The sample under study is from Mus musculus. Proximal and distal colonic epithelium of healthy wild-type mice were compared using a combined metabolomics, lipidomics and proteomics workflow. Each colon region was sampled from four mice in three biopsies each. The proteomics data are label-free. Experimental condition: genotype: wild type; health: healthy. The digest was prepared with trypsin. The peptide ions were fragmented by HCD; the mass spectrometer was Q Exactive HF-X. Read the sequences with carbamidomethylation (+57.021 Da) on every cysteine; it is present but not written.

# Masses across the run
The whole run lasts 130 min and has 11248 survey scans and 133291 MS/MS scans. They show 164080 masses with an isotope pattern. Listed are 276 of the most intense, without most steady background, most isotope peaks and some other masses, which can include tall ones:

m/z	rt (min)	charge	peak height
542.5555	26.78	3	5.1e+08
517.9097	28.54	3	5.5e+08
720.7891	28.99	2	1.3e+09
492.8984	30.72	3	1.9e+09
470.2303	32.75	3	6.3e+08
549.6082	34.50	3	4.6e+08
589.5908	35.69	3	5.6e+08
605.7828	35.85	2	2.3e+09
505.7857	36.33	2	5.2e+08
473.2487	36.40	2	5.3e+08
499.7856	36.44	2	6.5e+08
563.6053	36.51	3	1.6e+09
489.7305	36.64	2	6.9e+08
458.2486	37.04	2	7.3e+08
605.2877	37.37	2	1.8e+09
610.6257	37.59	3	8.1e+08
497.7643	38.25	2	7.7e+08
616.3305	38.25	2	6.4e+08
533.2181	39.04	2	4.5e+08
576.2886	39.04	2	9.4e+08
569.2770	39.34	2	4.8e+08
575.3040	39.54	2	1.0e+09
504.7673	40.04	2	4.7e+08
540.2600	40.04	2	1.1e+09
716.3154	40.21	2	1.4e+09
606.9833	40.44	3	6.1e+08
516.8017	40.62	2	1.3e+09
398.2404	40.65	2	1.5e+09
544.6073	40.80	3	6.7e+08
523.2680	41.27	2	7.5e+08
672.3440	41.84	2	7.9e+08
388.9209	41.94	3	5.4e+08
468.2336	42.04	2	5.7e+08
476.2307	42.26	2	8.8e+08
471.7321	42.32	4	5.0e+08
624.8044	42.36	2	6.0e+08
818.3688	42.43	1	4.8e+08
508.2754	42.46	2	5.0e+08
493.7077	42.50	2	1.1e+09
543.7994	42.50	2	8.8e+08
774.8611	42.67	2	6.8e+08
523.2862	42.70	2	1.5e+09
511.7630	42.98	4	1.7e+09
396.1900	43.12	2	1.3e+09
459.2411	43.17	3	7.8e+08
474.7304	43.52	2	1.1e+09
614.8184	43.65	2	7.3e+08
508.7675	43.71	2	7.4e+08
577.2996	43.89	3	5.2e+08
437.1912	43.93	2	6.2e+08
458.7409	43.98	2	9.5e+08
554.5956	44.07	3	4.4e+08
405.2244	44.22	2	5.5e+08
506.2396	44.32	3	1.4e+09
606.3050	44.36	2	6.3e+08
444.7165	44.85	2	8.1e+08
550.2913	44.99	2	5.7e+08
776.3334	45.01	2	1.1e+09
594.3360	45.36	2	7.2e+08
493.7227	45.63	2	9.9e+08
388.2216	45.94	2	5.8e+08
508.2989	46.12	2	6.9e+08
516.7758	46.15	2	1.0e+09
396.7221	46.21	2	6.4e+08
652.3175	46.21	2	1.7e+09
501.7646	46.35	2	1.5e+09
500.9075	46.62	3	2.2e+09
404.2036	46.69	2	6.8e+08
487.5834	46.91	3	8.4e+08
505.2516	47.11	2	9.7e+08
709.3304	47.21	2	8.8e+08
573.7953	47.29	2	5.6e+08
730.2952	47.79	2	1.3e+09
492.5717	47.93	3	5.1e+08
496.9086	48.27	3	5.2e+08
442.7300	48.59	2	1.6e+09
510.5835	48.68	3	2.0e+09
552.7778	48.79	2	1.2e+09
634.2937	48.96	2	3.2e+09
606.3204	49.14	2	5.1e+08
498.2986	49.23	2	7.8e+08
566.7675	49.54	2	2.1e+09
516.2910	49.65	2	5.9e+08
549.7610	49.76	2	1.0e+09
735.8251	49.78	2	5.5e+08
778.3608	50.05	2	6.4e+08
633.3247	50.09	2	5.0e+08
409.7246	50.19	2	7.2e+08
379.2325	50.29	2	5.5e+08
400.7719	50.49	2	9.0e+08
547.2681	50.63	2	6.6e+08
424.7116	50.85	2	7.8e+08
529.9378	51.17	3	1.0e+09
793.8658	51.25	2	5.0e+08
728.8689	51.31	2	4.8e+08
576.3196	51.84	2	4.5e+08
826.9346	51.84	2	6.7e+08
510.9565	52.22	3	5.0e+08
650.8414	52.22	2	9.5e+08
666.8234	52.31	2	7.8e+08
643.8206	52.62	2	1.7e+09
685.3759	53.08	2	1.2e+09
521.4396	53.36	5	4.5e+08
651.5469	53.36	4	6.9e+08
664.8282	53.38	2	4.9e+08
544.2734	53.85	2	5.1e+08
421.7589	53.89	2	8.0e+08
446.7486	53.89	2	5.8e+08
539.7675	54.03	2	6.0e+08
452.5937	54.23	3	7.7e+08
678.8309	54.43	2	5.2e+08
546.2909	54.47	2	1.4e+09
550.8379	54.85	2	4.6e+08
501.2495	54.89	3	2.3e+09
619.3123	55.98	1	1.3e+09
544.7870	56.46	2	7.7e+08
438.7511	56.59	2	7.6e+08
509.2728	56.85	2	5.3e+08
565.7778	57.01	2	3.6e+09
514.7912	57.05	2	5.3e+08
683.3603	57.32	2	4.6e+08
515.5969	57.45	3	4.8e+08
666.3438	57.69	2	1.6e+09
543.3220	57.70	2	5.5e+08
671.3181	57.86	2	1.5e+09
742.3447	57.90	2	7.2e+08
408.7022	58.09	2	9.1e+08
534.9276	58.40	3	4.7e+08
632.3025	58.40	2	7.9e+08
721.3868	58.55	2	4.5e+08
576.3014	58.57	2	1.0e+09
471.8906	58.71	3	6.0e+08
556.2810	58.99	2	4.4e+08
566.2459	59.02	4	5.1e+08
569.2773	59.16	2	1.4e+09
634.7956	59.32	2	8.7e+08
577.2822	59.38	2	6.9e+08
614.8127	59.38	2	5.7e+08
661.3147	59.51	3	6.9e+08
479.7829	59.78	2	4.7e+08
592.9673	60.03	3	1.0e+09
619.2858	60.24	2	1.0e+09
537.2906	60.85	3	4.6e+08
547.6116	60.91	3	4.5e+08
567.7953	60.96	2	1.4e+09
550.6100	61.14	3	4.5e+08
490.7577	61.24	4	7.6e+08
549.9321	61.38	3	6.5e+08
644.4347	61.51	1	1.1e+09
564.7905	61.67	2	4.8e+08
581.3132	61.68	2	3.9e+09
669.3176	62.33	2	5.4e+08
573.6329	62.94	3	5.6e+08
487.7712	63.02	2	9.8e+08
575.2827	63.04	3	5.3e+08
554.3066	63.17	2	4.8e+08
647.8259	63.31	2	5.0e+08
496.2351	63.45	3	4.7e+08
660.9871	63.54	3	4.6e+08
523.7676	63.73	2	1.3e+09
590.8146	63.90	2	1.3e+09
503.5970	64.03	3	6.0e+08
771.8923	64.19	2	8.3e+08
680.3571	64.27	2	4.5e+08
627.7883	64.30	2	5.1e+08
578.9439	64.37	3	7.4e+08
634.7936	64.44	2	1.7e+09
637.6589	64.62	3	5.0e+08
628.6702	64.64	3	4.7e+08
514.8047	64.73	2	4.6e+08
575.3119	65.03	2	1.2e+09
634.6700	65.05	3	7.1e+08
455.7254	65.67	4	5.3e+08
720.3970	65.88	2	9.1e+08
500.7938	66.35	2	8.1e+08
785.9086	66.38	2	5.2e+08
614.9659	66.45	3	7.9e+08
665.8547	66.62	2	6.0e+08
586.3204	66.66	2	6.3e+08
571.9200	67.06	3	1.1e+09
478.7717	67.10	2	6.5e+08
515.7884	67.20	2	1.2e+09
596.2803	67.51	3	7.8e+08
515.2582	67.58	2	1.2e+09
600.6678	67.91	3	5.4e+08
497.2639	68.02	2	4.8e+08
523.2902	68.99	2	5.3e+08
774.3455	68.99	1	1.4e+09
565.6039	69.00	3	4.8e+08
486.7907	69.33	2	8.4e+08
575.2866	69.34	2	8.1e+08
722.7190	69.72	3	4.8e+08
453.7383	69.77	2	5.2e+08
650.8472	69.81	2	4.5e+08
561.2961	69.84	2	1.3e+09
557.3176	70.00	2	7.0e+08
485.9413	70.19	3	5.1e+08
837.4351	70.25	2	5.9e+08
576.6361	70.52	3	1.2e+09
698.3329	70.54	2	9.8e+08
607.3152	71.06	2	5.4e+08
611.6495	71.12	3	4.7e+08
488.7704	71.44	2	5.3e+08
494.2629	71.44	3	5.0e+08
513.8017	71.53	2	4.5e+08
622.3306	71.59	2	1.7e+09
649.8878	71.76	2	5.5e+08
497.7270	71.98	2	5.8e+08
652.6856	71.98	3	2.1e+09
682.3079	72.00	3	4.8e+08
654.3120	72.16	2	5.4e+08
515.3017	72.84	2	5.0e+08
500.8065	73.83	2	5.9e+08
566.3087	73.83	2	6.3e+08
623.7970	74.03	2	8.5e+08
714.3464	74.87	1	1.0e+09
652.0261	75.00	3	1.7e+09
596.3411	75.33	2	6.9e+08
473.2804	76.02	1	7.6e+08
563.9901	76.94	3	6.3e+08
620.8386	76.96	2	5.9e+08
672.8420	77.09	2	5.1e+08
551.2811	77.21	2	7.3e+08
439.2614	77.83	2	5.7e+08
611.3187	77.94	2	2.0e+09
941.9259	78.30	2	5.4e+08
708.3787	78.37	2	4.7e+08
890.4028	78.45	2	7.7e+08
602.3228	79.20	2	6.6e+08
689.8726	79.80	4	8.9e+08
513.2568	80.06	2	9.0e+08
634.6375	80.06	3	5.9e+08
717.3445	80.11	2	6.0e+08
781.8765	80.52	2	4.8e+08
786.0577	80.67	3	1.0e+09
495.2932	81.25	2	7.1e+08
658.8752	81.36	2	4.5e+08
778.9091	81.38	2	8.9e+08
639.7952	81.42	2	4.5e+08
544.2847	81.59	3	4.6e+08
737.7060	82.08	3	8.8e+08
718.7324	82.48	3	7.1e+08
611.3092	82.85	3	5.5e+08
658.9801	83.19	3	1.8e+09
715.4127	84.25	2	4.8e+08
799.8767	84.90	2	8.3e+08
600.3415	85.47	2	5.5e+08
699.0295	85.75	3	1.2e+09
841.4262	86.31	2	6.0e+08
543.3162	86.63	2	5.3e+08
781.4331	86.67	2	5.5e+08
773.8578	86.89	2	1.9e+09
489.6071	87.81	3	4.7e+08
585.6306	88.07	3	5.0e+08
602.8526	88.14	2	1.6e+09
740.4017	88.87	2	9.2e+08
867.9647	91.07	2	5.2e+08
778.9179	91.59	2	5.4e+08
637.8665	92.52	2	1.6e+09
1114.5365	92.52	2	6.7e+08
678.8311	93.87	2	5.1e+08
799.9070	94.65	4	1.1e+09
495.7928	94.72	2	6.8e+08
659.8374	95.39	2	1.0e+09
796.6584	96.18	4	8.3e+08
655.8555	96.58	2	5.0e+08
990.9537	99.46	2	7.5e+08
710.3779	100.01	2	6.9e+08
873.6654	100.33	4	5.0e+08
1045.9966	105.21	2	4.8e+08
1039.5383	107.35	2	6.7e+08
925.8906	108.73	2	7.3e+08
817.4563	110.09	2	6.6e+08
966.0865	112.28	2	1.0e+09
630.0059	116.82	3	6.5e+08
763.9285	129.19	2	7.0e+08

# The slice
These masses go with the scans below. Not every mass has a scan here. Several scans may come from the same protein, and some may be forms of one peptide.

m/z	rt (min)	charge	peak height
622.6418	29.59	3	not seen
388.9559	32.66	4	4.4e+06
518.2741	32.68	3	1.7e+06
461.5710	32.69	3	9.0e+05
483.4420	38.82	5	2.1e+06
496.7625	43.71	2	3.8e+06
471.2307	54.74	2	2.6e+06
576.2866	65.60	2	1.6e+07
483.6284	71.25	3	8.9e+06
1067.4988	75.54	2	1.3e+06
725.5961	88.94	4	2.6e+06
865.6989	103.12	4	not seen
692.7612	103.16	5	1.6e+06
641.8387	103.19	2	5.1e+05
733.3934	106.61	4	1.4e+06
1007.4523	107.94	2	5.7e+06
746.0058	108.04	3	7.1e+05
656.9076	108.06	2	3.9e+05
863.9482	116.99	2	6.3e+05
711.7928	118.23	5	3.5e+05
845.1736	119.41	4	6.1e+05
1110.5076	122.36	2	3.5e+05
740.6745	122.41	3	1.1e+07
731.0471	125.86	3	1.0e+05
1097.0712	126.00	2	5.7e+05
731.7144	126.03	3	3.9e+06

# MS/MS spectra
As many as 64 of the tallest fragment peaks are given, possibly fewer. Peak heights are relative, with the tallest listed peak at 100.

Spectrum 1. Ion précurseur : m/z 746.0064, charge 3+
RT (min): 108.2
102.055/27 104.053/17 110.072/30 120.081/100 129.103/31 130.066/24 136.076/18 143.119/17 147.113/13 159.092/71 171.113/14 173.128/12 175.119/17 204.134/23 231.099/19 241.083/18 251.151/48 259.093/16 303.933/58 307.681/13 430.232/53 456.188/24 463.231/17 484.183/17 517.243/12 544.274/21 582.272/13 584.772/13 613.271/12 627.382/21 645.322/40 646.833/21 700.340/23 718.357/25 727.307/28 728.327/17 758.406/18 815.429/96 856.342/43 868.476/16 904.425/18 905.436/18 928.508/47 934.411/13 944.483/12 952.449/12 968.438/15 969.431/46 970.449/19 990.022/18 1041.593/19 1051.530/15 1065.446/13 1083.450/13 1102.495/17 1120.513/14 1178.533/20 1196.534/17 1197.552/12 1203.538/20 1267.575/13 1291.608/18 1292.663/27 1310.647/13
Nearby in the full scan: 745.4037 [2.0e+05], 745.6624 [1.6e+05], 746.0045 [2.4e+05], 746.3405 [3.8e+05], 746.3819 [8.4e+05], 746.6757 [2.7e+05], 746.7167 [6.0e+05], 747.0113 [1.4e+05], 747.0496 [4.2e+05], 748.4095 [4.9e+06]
Proposed peptide: LHPDPGTWESFLENFM(ox)DGK [near certain, 99%]
Matched peaks:
immonium E	102.055
immonium M	104.053
immonium H	110.072
immonium F	120.081
y1-H2O	129.103
y1	147.113
immonium W	159.092
y2	204.134
b2	251.151
b4	463.231
b9++	517.243
y5	613.271
b7-H2O	700.340
b7	718.357
y6	727.307
y7	856.342
b8	904.425
y8-CH4SO	905.436
y8	969.431
b10-H2O	1102.495
b10	1120.513
y10	1203.538
b11	1267.575

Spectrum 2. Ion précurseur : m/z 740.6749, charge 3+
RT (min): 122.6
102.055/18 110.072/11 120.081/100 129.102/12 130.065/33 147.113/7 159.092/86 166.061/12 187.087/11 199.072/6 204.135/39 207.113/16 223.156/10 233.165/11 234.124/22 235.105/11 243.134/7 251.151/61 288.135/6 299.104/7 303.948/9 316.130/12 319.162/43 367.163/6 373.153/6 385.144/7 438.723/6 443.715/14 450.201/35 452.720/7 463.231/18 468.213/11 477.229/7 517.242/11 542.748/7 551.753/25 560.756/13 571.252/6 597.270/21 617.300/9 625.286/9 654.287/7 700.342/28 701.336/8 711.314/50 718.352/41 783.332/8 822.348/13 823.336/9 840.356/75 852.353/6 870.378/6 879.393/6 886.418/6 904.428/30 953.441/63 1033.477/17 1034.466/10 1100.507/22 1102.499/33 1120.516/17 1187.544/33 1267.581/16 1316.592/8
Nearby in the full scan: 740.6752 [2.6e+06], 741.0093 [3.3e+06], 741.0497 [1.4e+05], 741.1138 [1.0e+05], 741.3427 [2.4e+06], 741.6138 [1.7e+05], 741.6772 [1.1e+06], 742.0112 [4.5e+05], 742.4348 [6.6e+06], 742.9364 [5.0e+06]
Compared with scan 1, the neutral mass is about 15.99 Da lighter. Recurring here: scan 1's b4, b7, b8, b9++, b10, b11, y1 and y2. Shifted by that mass: that scan's y5 to 597.270, y6 to 711.314, y7 to 840.356, y8 to 953.441, y10 to 1187.544.
Proposed peptide: LHPDPGTWESFLENFMDGK [near certain, 99%]
Matched peaks:
immonium E	102.055
immonium H	110.072
immonium F	120.081
y1-H2O	129.102
y1	147.113
immonium W	159.092
y2	204.135
a2	223.156
internal-LE	243.134
b2	251.151
internal-TW	288.135
internal-WE	316.130
y3	319.162
internal-PDPG	367.163
b8-H2O++	443.715
y4	450.201
b8++	452.720
b4	463.231
y8-H2O++	468.213
y8++	477.229
b9++	517.242
b10-H2O++	551.753
b10++	560.756
internal-PGTWE	571.252
y5	597.270
b6	617.300
b11-H2O++	625.286
internal-PDPGTW	654.287
b7-H2O	700.342
y6	711.314
b7	718.352
y7-H2O	822.348
y7-NH3	823.336
y7	840.356
y15++	879.393
b8-H2O	886.418
b8	904.428
y8	953.441
b9	1033.477
y9	1100.507
b10-H2O	1102.499
b10	1120.516
y10	1187.544
b11	1267.581
y11	1316.592

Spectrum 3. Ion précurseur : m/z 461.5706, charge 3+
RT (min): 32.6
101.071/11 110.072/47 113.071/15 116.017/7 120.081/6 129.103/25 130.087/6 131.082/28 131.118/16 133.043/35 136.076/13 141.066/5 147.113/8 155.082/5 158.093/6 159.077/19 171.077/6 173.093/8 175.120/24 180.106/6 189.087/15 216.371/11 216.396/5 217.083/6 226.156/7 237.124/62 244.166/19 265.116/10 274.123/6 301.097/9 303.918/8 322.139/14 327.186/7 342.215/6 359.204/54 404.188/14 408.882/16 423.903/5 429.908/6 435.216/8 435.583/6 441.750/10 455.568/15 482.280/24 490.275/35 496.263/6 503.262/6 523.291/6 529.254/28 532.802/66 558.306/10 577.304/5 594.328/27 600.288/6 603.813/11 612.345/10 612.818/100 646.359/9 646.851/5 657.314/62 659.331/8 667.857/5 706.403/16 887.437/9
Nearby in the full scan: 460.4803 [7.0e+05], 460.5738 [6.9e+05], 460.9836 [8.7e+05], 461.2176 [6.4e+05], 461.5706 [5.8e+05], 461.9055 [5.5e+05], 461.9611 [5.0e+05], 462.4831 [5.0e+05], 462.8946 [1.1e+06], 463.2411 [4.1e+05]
Proposed peptide: GTCTTRPIHPSR [near certain, 99%]
Matched peaks:
immonium H	110.072
a2	131.082
immonium C(cam)	133.043
b2-H2O	141.066
y1-NH3	158.093
b2	159.077
y1	175.120
y3++	180.106
b3-H2O	301.097
y3	359.204
y10+++	408.882
b8-H2O++	435.216
p-H2O+++	455.568
y8++	482.280
y4	496.263
y9++	532.802
y10-H2O++	603.813
y10++	612.818
y6	706.403
b8	887.437

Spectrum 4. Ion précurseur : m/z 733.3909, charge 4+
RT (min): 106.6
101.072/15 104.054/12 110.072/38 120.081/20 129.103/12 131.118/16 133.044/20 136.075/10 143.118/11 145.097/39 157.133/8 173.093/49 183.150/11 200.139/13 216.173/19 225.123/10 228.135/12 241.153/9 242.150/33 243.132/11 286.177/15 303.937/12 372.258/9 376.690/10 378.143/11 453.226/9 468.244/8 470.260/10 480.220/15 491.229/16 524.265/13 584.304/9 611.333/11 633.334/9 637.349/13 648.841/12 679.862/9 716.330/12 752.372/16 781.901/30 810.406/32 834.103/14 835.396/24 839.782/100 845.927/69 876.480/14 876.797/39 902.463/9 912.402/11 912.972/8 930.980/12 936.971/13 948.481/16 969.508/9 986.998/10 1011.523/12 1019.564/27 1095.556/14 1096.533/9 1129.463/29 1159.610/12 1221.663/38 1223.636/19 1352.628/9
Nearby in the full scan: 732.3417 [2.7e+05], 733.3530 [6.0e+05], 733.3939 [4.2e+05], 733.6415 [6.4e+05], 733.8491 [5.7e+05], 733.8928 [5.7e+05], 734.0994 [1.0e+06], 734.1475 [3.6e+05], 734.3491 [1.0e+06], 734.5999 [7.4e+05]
Proposed peptide: TAIQPGTSHPDIQLLHPINLEFFVSR [very likely, 90%]
Matched peaks:
immonium Q	101.072
immonium H	110.072
immonium F	120.081
a2	145.097
b2	173.093
b3	286.177
internal-DIQL	470.260
internal-PGTSH	480.220
y10++	611.333
y5-H2O	637.349
y11++	679.862
y22+++	839.782
y8	1011.523
y17++	1019.564
y10	1221.663
Likely interfering peptide: AIHMALDCCGIAGPLEQFISDTCPKK [z=4] - y3 372.258, b4 453.226, b5 524.265, b7 752.372, y7 835.396, b8 912.402, y8 948.481, y9 1095.556, b10 1129.463

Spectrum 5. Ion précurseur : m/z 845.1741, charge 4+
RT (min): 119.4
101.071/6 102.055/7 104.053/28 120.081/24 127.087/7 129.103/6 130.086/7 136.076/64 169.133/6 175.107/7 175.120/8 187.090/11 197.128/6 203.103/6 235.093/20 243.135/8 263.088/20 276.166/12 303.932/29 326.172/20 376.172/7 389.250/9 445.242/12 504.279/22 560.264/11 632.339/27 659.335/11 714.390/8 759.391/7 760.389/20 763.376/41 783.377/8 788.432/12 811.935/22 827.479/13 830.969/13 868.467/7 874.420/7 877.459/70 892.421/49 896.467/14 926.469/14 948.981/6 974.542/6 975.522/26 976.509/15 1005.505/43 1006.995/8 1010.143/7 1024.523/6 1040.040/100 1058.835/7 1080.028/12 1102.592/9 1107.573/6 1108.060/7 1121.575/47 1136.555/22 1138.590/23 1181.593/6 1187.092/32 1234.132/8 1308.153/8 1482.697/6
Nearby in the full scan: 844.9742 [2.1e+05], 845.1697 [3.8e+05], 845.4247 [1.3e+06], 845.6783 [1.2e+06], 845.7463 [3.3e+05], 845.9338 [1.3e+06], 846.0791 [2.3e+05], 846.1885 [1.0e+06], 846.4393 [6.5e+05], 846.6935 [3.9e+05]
Proposed peptide: VRPDTIIQVWREEMPVEYMLEMQDITR [near certain, 99%]
Matched peaks:
immonium Q	101.071
immonium E	102.055
immonium M	104.053
immonium Y	136.076
internal-PV-CO	169.133
y1	175.120
internal-PV	197.128
internal-LE	243.135
y2	276.166
internal-PVE	326.172
y3	389.250
y4	504.279
y9-NH3++	560.264
y5	632.339
y6	763.376
b13++	811.935
y7-H2O	874.420
b14++	877.459
y7	892.421
b16++	975.522
y8	1005.505
b17++	1040.040
b18++	1121.575
y9	1136.555
b19++	1187.092
b21++	1308.153

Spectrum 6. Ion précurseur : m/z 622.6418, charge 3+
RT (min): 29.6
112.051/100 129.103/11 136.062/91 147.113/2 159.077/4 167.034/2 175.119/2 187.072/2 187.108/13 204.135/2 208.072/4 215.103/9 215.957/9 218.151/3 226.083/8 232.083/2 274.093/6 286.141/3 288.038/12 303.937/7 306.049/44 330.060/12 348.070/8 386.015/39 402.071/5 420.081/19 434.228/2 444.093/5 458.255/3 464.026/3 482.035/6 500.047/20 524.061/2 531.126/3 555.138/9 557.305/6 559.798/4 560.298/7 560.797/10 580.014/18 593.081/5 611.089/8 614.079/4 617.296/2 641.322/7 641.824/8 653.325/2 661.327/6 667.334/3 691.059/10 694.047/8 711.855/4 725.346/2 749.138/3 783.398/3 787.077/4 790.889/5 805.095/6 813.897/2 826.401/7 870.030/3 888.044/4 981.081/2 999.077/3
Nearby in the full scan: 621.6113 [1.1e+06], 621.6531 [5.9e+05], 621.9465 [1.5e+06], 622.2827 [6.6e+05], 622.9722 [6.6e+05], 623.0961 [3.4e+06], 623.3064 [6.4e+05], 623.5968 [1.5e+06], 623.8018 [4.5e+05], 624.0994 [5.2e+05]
Proposed peptide: DVASATPEKAENPAGHGSK [very likely, 90%]
Matched peaks:
y1-H2O	129.103
y1	147.113
a2	187.108
b2	215.103
b3	286.141
y13++	661.327
y14++	711.855
y16++	790.889
y17++	826.401

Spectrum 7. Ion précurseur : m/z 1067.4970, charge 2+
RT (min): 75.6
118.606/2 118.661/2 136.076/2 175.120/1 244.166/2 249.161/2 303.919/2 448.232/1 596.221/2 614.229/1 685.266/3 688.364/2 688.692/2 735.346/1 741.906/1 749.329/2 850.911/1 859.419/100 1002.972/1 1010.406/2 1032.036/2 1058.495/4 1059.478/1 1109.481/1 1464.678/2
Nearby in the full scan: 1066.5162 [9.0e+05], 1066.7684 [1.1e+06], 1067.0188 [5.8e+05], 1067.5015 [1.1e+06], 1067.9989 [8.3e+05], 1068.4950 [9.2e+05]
Proposed peptide: EATDPRPYEAENAIESWR [very likely, 90%]
Matched peaks:
immonium Y	136.076
y1	175.120
y3	448.232
y14-NH3++	850.911
y14++	859.419
y17++	1002.972
p-H2O++	1058.495
b9	1059.478
y12	1464.678

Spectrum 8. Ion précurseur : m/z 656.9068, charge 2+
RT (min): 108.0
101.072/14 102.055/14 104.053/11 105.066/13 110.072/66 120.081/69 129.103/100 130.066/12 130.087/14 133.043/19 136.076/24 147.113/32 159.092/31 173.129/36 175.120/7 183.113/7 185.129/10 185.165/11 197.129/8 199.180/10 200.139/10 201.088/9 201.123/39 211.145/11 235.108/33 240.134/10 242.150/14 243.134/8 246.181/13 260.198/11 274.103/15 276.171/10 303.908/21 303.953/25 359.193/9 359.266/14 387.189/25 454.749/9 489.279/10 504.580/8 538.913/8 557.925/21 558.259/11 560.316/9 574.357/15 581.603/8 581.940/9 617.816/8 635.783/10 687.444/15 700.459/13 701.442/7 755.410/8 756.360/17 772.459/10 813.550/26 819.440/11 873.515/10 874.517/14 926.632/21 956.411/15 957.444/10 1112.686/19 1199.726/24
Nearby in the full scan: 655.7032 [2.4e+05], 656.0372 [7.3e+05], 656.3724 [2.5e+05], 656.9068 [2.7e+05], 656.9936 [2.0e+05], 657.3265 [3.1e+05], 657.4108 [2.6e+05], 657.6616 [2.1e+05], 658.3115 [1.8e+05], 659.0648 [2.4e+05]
Proposed peptide: ISGEIIELVLVK [near certain, 99%]
Matched peaks:
immonium E	102.055
y1-H2O	129.103
y1-NH3	130.087
y1	147.113
a2	173.129
b2-H2O	183.113
b2	201.123
b3-H2O	240.134
y2	246.181
internal-SGE	274.103
a4	359.193
y3	359.266
b4	387.189
y6	700.459
y7	813.550
y8	926.632
y10	1112.686
y11	1199.726

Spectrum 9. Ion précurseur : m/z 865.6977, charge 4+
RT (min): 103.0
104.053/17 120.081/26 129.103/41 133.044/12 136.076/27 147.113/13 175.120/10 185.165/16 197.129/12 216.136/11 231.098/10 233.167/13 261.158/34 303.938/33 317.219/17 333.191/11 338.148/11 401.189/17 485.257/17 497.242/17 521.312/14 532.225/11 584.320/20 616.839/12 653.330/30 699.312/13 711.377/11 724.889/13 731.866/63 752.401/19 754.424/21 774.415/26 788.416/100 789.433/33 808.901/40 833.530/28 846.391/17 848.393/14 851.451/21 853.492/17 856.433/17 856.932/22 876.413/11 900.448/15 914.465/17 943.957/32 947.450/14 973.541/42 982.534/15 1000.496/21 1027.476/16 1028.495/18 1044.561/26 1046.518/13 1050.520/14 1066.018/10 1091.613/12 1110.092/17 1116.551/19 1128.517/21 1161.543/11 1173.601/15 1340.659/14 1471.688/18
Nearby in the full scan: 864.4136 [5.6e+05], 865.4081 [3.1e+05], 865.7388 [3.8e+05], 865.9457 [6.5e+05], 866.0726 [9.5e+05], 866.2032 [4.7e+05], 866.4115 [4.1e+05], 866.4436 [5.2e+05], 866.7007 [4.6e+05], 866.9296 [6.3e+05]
Proposed peptide: LKDHLLIPVSNSEMEKVDGLLTCCSVFINK [very likely, 90%]
Matched peaks:
immonium M	104.053
immonium F	120.081
y1-H2O	129.103
immonium C(cam)	133.044
y1	147.113
y2	261.158
y4	521.312
b14++	789.433
b7	833.530
y23+++	876.413
y8	1027.476
b19-H2O++	1044.561
b20++	1110.092
y9	1128.517
Likely interfering peptide: LFMDDQEVAVVYFR [z=2] - y1 175.120, y4 584.320, y6 754.424, y7 853.492, y11 1340.659, y12 1471.688

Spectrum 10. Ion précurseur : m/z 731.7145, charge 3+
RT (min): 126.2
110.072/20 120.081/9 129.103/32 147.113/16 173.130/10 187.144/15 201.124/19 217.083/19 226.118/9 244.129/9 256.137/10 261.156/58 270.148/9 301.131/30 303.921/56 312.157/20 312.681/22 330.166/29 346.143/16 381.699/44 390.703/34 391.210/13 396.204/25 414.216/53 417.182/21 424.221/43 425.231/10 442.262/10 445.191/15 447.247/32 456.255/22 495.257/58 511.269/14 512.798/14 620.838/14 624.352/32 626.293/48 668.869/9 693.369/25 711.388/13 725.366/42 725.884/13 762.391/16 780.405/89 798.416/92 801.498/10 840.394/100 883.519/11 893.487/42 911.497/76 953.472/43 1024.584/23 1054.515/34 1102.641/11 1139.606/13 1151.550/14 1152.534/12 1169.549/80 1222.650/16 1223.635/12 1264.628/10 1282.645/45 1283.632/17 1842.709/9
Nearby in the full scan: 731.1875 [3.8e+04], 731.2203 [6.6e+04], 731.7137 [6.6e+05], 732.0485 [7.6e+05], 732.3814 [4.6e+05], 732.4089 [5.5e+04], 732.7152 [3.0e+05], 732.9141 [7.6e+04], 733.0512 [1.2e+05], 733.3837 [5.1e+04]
Proposed peptide: HYLPLSSILDTLDVMAYNK [near certain, 99%]
Matched peaks:
immonium H	110.072
y1-H2O	129.103
y1	147.113
internal-LS-CO	173.130
internal-LS	201.124
internal-DT	217.083
y2-NH3	244.129
b4++	256.137
y2	261.156
b2	301.131
internal-LDT-H2O	312.157
b5++	312.681
internal-LDT	330.166
internal-DVM	346.143
b7-H2O++	390.703
b3-H2O	396.204
b3	414.216
internal-DVMA	417.182
y3	424.221
internal-DTLD	445.191
b8-H2O++	447.247
b8++	456.255
y4	495.257
b4	511.269
b9++	512.798
b11++	620.838
b5	624.352
y5	626.293
b6-H2O	693.369
b6	711.388
y6	725.366
b13-H2O++	725.884
b7-H2O	780.405
b7	798.416
y7	840.394
b8-H2O	893.487
b8	911.497
y8	953.472
b9	1024.584
y9	1054.515
b10	1139.606
y10-H2O	1151.550
y10-NH3	1152.534
y10	1169.549
b11-H2O	1222.650
y11-H2O	1264.628
y11	1282.645

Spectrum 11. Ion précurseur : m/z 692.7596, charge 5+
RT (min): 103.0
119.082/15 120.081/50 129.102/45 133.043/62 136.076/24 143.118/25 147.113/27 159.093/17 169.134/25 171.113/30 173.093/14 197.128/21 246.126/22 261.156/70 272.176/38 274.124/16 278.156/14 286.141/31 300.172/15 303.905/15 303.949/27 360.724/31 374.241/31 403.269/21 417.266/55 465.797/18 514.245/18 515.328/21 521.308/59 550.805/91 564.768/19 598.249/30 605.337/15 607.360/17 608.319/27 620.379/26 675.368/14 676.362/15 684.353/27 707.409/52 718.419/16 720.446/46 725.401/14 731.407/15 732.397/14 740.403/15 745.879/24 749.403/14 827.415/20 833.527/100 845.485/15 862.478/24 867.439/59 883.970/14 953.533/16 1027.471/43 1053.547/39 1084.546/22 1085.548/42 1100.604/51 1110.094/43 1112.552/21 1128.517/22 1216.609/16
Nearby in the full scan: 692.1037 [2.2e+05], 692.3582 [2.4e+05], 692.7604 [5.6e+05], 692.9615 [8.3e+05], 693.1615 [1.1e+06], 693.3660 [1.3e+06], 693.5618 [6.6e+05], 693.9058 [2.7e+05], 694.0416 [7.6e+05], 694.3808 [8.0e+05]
Same neutral mass as scan 9, at another charge and at about the same time. The peaks in common include that scan's b7, b20++, y1, y2, y4, y8 and y9.
Proposed peptide: LKDHLLIPVSNSEMEKVDGLLTCCSVFINK [near certain, 99%]
Matched peaks:
immonium F	120.081
y1-H2O	129.102
immonium C(cam)	133.043
internal-GL-CO	143.118
y1	147.113
internal-PV-CO	169.134
internal-GL	171.113
internal-PV	197.128
y2	261.156
internal-DGL	286.141
b6++	360.724
y3	374.241
b7++	417.266
b8++	465.797
y8++	514.245
b9++	515.328
y4	521.308
y9++	564.768
b5	607.360
y5	620.379
y6	707.409
b6	720.446
b20+++	740.403
b7	833.527
y7	867.439
y8	1027.471
b19++	1053.547
b20++	1110.094
y9	1128.517

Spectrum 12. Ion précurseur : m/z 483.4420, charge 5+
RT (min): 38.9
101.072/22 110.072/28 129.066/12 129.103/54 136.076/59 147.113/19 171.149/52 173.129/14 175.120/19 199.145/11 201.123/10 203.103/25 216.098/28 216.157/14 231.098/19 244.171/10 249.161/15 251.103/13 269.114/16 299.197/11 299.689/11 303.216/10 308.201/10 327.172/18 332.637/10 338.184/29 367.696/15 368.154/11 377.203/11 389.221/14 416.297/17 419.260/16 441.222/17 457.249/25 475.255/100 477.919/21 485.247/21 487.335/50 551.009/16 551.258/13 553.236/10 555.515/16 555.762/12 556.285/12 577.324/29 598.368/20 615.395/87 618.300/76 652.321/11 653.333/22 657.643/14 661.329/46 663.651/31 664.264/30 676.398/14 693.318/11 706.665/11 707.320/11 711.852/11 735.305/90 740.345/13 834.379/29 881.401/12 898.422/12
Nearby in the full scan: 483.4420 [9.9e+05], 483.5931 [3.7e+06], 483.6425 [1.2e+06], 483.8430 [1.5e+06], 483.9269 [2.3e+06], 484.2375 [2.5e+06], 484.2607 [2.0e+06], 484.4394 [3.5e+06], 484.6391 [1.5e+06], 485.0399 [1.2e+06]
Against scan 6, the neutral mass is about 547.27 Da heavier. Shared peaks include scan 6's y1, y13++ and y14++.
Proposed peptide: LYDRDVASATPEKAENPAGHGSK [very likely, 90%]
Matched peaks:
immonium H	110.072
y1-H2O	129.103
immonium Y	136.076
y1	147.113
a2	249.161
y7++	327.172
y13+++	441.222
y5	485.247
y6	556.285
y13-H2O++	652.321
y7	653.333
y13++	661.329
y14++	711.852

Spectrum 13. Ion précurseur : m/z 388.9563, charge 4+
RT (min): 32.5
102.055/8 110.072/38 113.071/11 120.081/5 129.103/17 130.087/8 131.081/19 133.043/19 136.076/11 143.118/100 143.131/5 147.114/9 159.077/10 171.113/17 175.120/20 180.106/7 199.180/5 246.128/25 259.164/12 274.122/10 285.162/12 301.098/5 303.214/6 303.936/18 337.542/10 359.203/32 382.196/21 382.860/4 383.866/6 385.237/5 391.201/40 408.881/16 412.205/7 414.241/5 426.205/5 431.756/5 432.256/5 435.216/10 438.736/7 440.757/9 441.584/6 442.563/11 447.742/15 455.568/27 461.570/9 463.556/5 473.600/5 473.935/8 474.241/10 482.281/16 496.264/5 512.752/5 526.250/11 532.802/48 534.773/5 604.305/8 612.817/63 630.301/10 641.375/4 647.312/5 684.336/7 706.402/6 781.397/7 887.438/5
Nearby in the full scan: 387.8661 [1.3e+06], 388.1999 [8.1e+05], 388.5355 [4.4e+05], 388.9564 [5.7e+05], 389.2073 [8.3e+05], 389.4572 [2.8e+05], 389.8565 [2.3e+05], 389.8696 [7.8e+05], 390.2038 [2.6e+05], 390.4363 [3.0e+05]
Compared with scan 3, this peptide measures about 170.11 Da heavier. The two peak together, so the shorter may have broken off the longer in the ion source. Recurring here: that scan's y3, y3++, y4, y6, y8++, y9++, y10++ and y10+++.
Proposed peptide: GLGTCTTRPIHPSR [near certain, 99%]
Matched peaks:
immonium H	110.072
internal-GT-CO	131.081
immonium C(cam)	133.043
a2	143.118
internal-GT	159.077
b2	171.113
y1	175.120
y3++	180.106
y3	359.203
y10+++	408.881
y7++	431.756
y7++ iso1	432.256
y11+++	442.563
y12+++	461.570
y8++	482.281
y4	496.264
y9++	532.802
y10-NH3++	604.305
y10++	612.817
y6	706.402

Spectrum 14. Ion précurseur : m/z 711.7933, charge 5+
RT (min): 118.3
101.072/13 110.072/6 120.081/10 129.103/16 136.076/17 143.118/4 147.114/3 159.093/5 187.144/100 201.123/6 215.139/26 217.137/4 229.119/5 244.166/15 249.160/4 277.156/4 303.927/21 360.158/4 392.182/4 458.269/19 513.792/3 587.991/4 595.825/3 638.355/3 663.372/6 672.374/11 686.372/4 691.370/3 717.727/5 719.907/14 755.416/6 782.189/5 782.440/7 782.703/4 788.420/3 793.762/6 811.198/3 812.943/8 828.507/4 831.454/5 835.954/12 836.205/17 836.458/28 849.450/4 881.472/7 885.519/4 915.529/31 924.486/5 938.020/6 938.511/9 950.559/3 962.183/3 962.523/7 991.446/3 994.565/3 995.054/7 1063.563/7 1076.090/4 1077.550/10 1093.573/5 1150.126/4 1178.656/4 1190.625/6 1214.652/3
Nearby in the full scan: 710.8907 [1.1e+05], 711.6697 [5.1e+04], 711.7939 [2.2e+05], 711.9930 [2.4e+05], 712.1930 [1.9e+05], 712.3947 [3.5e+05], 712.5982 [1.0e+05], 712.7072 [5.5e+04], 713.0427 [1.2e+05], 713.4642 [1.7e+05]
Proposed peptide: TLTDLKLDYLDLYLIHWPQGLQPGKELFPK [very likely, 90%]
Matched peaks:
immonium Q	101.072
immonium H	110.072
immonium F	120.081
y1-H2O	129.103
immonium Y	136.076
y1	147.114
immonium W	159.093
a2	187.144
internal-DL-CO	201.123
b2	215.139
internal-DL	229.119
y2	244.166
internal-YL-CO	249.160
internal-YL	277.156
internal-LDY	392.182
y8++	458.269
y9-NH3++	513.792
y15+++	587.991
y17+++	663.372
internal-PGKELF	672.374
y18+++	717.727
y13++	719.907
y19+++	755.416
y20+++	793.762
y14++	812.943
y21+++	831.454
y15++	881.472
y8	915.529
y16++	938.020
y17++	994.565
b9	1063.563
y18++	1076.090

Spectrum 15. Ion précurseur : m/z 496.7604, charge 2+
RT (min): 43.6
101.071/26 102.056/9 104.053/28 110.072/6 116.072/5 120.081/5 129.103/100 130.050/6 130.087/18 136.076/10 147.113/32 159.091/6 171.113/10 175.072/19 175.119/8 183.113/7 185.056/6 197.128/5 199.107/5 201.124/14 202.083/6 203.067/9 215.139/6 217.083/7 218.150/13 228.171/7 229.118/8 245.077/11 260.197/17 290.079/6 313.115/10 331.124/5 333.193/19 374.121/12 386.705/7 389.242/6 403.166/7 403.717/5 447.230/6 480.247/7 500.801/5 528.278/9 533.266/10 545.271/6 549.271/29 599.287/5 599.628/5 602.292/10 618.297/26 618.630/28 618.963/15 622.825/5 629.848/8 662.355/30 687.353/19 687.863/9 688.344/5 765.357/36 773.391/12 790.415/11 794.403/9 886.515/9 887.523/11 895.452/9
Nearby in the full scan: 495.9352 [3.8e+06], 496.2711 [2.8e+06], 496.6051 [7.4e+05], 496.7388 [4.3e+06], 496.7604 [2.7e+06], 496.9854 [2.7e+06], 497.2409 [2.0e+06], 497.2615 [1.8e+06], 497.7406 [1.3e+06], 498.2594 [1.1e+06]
Proposed peptide: VKYGPDWK [very likely, 90%]
Matched peaks:
y1-H2O	129.103
y1-NH3	130.087
immonium Y	136.076
y1	147.113
immonium W	159.091
b2	228.171
y2	333.193
y7++	447.230
b5-NH3	528.278
y4	545.271
y5	602.292
y6	765.357

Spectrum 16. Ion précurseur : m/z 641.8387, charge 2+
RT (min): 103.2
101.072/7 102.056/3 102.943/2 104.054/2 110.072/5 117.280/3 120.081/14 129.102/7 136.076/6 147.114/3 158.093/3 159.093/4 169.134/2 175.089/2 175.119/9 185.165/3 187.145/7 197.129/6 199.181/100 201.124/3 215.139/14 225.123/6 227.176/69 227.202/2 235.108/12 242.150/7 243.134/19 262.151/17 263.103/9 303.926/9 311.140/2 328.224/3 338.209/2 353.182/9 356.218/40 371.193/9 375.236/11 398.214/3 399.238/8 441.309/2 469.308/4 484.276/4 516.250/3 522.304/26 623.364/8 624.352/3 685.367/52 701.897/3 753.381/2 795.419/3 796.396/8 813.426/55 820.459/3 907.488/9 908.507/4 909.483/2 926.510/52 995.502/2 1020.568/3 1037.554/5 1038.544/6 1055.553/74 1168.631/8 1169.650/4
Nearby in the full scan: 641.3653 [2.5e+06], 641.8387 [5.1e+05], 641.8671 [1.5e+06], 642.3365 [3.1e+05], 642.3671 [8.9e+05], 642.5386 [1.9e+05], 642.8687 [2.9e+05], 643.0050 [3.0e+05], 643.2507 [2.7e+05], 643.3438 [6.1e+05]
Proposed peptide: DFLSGIQVEFK [very likely, 90%]
Matched peaks:
immonium Q	101.072
immonium E	102.056
immonium F	120.081
y1-H2O	129.102
y1	147.114
a2	235.108
b2	263.103
y7	820.459
y8	907.488
y9	1020.568
Likely interfering peptide: LLELQYFISR [z=2] - y1 175.119, b2 227.176, y2 262.151, b3 356.218, y3 375.236, y4 522.304, y5 685.367, y6 813.426, y7 926.510, y8 1055.553, y9 1168.631

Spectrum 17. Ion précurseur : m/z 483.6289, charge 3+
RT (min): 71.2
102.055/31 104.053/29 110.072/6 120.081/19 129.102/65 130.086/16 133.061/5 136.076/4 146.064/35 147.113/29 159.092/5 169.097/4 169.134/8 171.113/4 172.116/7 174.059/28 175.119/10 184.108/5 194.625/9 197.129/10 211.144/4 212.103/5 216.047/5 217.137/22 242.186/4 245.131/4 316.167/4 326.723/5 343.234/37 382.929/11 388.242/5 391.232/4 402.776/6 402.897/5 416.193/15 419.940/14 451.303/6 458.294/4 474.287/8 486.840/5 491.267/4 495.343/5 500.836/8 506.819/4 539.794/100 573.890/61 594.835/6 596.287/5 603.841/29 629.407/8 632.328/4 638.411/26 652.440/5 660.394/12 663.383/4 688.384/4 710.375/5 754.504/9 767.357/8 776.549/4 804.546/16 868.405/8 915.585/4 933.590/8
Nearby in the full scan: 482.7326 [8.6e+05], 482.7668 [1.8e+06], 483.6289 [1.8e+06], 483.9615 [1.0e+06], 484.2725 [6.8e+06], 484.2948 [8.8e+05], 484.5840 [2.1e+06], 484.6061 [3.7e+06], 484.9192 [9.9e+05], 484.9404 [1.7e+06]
Proposed peptide: (ac)-MEPLRKPLVPVK [very likely, 90%]
Matched peaks:
immonium E	102.055
immonium M	104.053
y1-H2O	129.102
y1-NH3	130.086
a1	146.064
y1	147.113
b1	174.059
y6++	326.723
y3	343.234
y10+++	382.929
internal-PLRK	495.343
y10++	573.890
y11-H2O++	629.407
y11++	638.411
y6	652.440

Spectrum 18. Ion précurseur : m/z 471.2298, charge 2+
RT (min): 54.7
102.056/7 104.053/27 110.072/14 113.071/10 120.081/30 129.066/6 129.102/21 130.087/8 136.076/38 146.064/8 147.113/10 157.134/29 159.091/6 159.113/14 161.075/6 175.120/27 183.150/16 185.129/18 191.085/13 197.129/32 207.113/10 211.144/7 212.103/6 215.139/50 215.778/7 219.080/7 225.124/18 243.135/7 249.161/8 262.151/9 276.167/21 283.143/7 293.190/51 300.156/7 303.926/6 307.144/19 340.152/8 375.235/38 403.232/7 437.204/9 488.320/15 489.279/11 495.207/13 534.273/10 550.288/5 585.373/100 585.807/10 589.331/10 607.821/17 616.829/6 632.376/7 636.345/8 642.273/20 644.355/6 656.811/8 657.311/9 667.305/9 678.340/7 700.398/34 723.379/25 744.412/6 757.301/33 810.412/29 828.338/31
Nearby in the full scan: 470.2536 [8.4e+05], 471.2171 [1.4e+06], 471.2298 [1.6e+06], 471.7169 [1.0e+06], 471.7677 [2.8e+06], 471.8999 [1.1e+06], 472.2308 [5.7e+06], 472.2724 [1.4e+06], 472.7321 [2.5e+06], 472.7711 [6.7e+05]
Proposed peptide: MSSFNLSR [near certain, 99%]
Matched peaks:
immonium M	104.053
immonium F	120.081
y1	175.120
a2	191.085
b2	219.080
y2	262.151
y3	375.235
y4	489.279
y5	636.345
y6	723.379
y7	810.412
Likely interfering peptide: IADFGMCK [z=2] - y1 147.113, b2 185.129, b3 300.156, y2 307.144, y4 495.207, y5 642.273, y6 757.301, y7 828.338

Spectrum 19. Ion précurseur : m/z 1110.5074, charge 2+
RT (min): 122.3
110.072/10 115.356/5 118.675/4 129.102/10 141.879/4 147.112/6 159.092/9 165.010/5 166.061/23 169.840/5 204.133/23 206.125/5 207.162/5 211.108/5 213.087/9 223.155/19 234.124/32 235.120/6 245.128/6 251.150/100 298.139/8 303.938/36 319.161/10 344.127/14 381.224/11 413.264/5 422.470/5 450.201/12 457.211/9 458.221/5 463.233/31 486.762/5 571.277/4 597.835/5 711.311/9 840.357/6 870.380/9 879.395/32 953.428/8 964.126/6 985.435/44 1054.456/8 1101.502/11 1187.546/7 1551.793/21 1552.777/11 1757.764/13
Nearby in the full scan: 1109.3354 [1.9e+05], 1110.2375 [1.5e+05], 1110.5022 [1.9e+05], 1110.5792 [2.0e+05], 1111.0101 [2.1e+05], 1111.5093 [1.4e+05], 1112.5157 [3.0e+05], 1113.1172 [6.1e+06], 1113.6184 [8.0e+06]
The same neutral mass as scan 2, at another charge and at about the same time. Shared peaks include scan 2's y2, y3, y4, y6, y7, y8, y10 and y15++.
Proposed peptide: LHPDPGTWESFLENFMDGK [near certain, 99%]
Matched peaks:
immonium H	110.072
y1-H2O	129.102
y1	147.112
immonium W	159.092
y2	204.133
internal-PD	213.087
a2	223.155
internal-HP	235.120
b2	251.150
y3	319.161
y4	450.201
b4	463.233
y6	711.311
y7	840.357
y15-H2O++	870.380
y15++	879.395
y8	953.428
y17++	985.435
p-H2O++	1101.502
y10	1187.546
y15	1757.764

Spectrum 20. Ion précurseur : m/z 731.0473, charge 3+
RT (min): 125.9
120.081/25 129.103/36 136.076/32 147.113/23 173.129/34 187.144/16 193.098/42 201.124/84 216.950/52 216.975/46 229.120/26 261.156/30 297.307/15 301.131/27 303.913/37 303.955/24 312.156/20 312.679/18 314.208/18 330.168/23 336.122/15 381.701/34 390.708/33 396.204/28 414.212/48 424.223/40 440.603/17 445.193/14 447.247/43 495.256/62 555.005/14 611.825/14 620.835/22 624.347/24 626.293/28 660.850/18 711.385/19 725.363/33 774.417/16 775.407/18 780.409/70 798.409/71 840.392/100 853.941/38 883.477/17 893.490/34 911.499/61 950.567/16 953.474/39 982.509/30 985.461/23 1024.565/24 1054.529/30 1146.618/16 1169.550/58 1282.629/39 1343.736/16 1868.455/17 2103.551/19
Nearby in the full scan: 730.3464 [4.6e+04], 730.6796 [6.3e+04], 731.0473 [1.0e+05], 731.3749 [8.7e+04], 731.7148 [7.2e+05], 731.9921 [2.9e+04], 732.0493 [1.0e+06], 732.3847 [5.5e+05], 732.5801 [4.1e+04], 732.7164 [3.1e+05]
Proposed peptide: unassigned

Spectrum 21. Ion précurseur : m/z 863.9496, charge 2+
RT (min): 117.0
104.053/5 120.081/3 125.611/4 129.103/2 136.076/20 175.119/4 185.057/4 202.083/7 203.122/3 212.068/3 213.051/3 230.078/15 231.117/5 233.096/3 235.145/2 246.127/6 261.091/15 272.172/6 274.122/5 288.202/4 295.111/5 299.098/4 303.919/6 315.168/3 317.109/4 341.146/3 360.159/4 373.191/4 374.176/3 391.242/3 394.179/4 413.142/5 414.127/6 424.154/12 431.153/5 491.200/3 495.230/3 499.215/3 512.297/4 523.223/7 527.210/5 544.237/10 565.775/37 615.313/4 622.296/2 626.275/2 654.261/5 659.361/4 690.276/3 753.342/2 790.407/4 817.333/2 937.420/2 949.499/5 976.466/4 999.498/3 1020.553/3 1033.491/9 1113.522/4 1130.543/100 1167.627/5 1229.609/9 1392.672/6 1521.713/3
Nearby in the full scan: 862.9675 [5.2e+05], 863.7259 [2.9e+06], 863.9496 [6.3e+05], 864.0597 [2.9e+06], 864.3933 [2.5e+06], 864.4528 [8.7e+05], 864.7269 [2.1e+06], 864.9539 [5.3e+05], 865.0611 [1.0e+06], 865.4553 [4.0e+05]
Proposed peptide: MELSVFSPYWLINK [very likely, 90%]
Matched peaks:
immonium M	104.053
immonium F	120.081
y1-H2O	129.103
immonium Y	136.076
a2	233.096
b2	261.091
b3	374.176
y8	1020.553
y9	1167.627
Likely interfering peptide: DNSNLYMVMEYVPGGEMFSHLR [z=3] - y1 175.119, b2 230.078, y2 288.202, b3 317.109, b4 431.153, y4 512.297, b5 544.237, y5 659.361, y6 790.407, y8 976.466, y9 1033.491, y10 1130.543, y11 1229.609, y12 1392.672, y13 1521.713

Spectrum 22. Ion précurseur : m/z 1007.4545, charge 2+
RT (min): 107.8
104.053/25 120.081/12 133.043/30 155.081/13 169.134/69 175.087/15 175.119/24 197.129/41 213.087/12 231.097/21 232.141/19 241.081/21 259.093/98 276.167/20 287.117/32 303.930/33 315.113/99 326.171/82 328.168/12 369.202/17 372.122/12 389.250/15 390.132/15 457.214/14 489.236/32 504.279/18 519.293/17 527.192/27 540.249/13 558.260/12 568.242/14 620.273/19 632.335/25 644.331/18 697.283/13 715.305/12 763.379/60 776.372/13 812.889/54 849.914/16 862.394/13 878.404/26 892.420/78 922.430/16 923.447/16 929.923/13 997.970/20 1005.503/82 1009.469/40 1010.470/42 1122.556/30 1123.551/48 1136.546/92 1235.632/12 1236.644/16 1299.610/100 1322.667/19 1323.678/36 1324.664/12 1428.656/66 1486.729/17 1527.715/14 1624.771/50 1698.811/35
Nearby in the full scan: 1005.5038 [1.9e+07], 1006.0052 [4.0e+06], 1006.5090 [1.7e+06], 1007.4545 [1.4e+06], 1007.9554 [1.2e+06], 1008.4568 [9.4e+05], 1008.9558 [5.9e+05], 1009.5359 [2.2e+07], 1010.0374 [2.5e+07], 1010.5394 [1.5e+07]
Relative to scan 5, this peptide measures about 1363.77 Da lighter. Recurring here: scan 5's y2, y3, y4, y5, y6, y7, y8 and y9.
Proposed peptide: EEMPVEYMLEMQDITR [near certain, 99%]
Matched peaks:
immonium M	104.053
internal-PV-CO	169.134
y1	175.119
internal-PV	197.129
a2	231.097
b2-H2O	241.081
b2	259.093
y2	276.167
internal-PVE	326.171
internal-MPV	328.168
b3-H2O	372.122
y3	389.250
b3	390.132
internal-EMPV	457.214
internal-PVEY	489.236
y4	504.279
b5-H2O	568.242
internal-PVEYM	620.273
y5	632.335
b6-H2O	697.283
b6	715.305
y6	763.379
y13++	812.889
y14++	878.404
y7	892.420
y8	1005.503
y9	1136.546
y10	1299.610
y11	1428.656
y12	1527.715
y13	1624.771

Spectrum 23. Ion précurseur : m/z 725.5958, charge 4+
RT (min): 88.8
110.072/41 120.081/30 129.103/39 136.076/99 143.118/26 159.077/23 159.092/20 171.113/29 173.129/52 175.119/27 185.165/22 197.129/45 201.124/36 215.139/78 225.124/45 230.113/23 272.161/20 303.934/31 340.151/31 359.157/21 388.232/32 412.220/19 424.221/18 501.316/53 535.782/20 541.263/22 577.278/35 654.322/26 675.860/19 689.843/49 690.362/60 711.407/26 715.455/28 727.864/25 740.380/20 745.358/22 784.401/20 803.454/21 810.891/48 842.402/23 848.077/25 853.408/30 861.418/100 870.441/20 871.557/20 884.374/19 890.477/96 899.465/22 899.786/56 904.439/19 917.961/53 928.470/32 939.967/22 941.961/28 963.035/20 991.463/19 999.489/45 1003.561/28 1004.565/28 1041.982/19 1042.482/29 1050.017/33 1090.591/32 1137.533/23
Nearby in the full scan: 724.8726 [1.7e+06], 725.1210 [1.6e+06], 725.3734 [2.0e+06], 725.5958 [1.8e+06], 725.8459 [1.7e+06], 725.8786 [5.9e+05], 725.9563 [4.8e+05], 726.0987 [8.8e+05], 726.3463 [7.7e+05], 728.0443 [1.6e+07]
Proposed peptide: ELDPTNMTYITNQAAVHFEKGDYNK [very likely, 90%]
Matched peaks:
immonium H	110.072
immonium F	120.081
y1-H2O	129.103
immonium Y	136.076
a2	215.139
b2-H2O	225.124
b3-H2O	340.151
y3	424.221
y11++	654.322
y12++	689.843
y13-NH3++	745.358
y14++	810.891
y22+++	848.077
y7	853.408
y15++	861.418
b8-H2O	884.374
y16++	917.961
y17++	999.489
y18++	1050.017
y9	1137.533

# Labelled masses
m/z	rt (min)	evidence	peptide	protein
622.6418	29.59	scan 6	DVASATPEKAENPAGHGSK	Poldip2
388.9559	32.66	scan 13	GLGTCTTRPIHPSR	Nif3l1
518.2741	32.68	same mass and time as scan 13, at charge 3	GLGTCTTRPIHPSR	Nif3l1
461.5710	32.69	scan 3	GTCTTRPIHPSR	Nif3l1
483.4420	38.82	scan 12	LYDRDVASATPEKAENPAGHGSK	Poldip2
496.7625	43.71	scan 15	VKYGPDWK	Hexa
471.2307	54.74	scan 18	MSSFNLSR	Vps13c
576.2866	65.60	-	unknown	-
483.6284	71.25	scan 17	(ac)-MEPLRKPLVPVK	Sult1a1
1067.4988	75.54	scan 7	EATDPRPYEAENAIESWR	Capza2
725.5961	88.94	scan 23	ELDPTNMTYITNQAAVHFEKGDYNK	Stip1
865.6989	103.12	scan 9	LKDHLLIPVSNSEMEKVDGLLTCCSVFINK	Ddah1
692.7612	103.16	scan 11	LKDHLLIPVSNSEMEKVDGLLTCCSVFINK	Ddah1
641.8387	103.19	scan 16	DFLSGIQVEFK	Vps13c
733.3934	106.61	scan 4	TAIQPGTSHPDIQLLHPINLEFFVSR	Vps13c
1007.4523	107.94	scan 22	EEMPVEYMLEMQDITR	Hexa
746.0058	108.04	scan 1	LHPDPGTWESFLENFM(ox)DGK	Sult1a1
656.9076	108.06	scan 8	ISGEIIELVLVK	Vps13c
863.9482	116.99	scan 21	MELSVFSPYWLINK	Vps13c
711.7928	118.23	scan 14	TLTDLKLDYLDLYLIHWPQGLQPGKELFPK	Akr1b8
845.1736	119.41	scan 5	VRPDTIIQVWREEMPVEYMLEMQDITR	Hexa
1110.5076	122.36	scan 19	LHPDPGTWESFLENFMDGK	Sult1a1
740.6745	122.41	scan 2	LHPDPGTWESFLENFMDGK	Sult1a1
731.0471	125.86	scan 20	unknown	-
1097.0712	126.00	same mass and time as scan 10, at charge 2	HYLPLSSILDTLDVMAYNK	Hexa
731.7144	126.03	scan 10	HYLPLSSILDTLDVMAYNK	Hexa

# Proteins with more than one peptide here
- Scans 1, 2, 17 and 19: 2 peptides of Sulfotransferase 1A1 (Sult1a1, P52840). These scans cover residues 1-12 and 144-162 of its 291 residues.
- Scans 3 and 13: 2 peptides of NIF3-like protein 1 (Nif3l1, Q9EQ80). These scans cover residues 143-156 of its 376 residues.
- Scans 4, 8, 16, 18 and 21: 5 peptides of Intermembrane lipid transfer protein VPS13C (Vps13c, Q8BX70). These scans cover residues 1302-1327, 2701-2712, 2759-2772, 2852-2859 and 3177-3187 of its 3748 residues.
- Scans 5, 10, 15 and 22: 4 peptides of Beta-hexosaminidase subunit alpha (Hexa, P29416). These scans cover residues 179-197, 382-408 and 424-431 of its 528 residues.
- Scans 6 and 12: 2 peptides of Polymerase delta-interacting protein 2 (Poldip2, Q91VA6). These scans cover residues 102-124 of its 368 residues.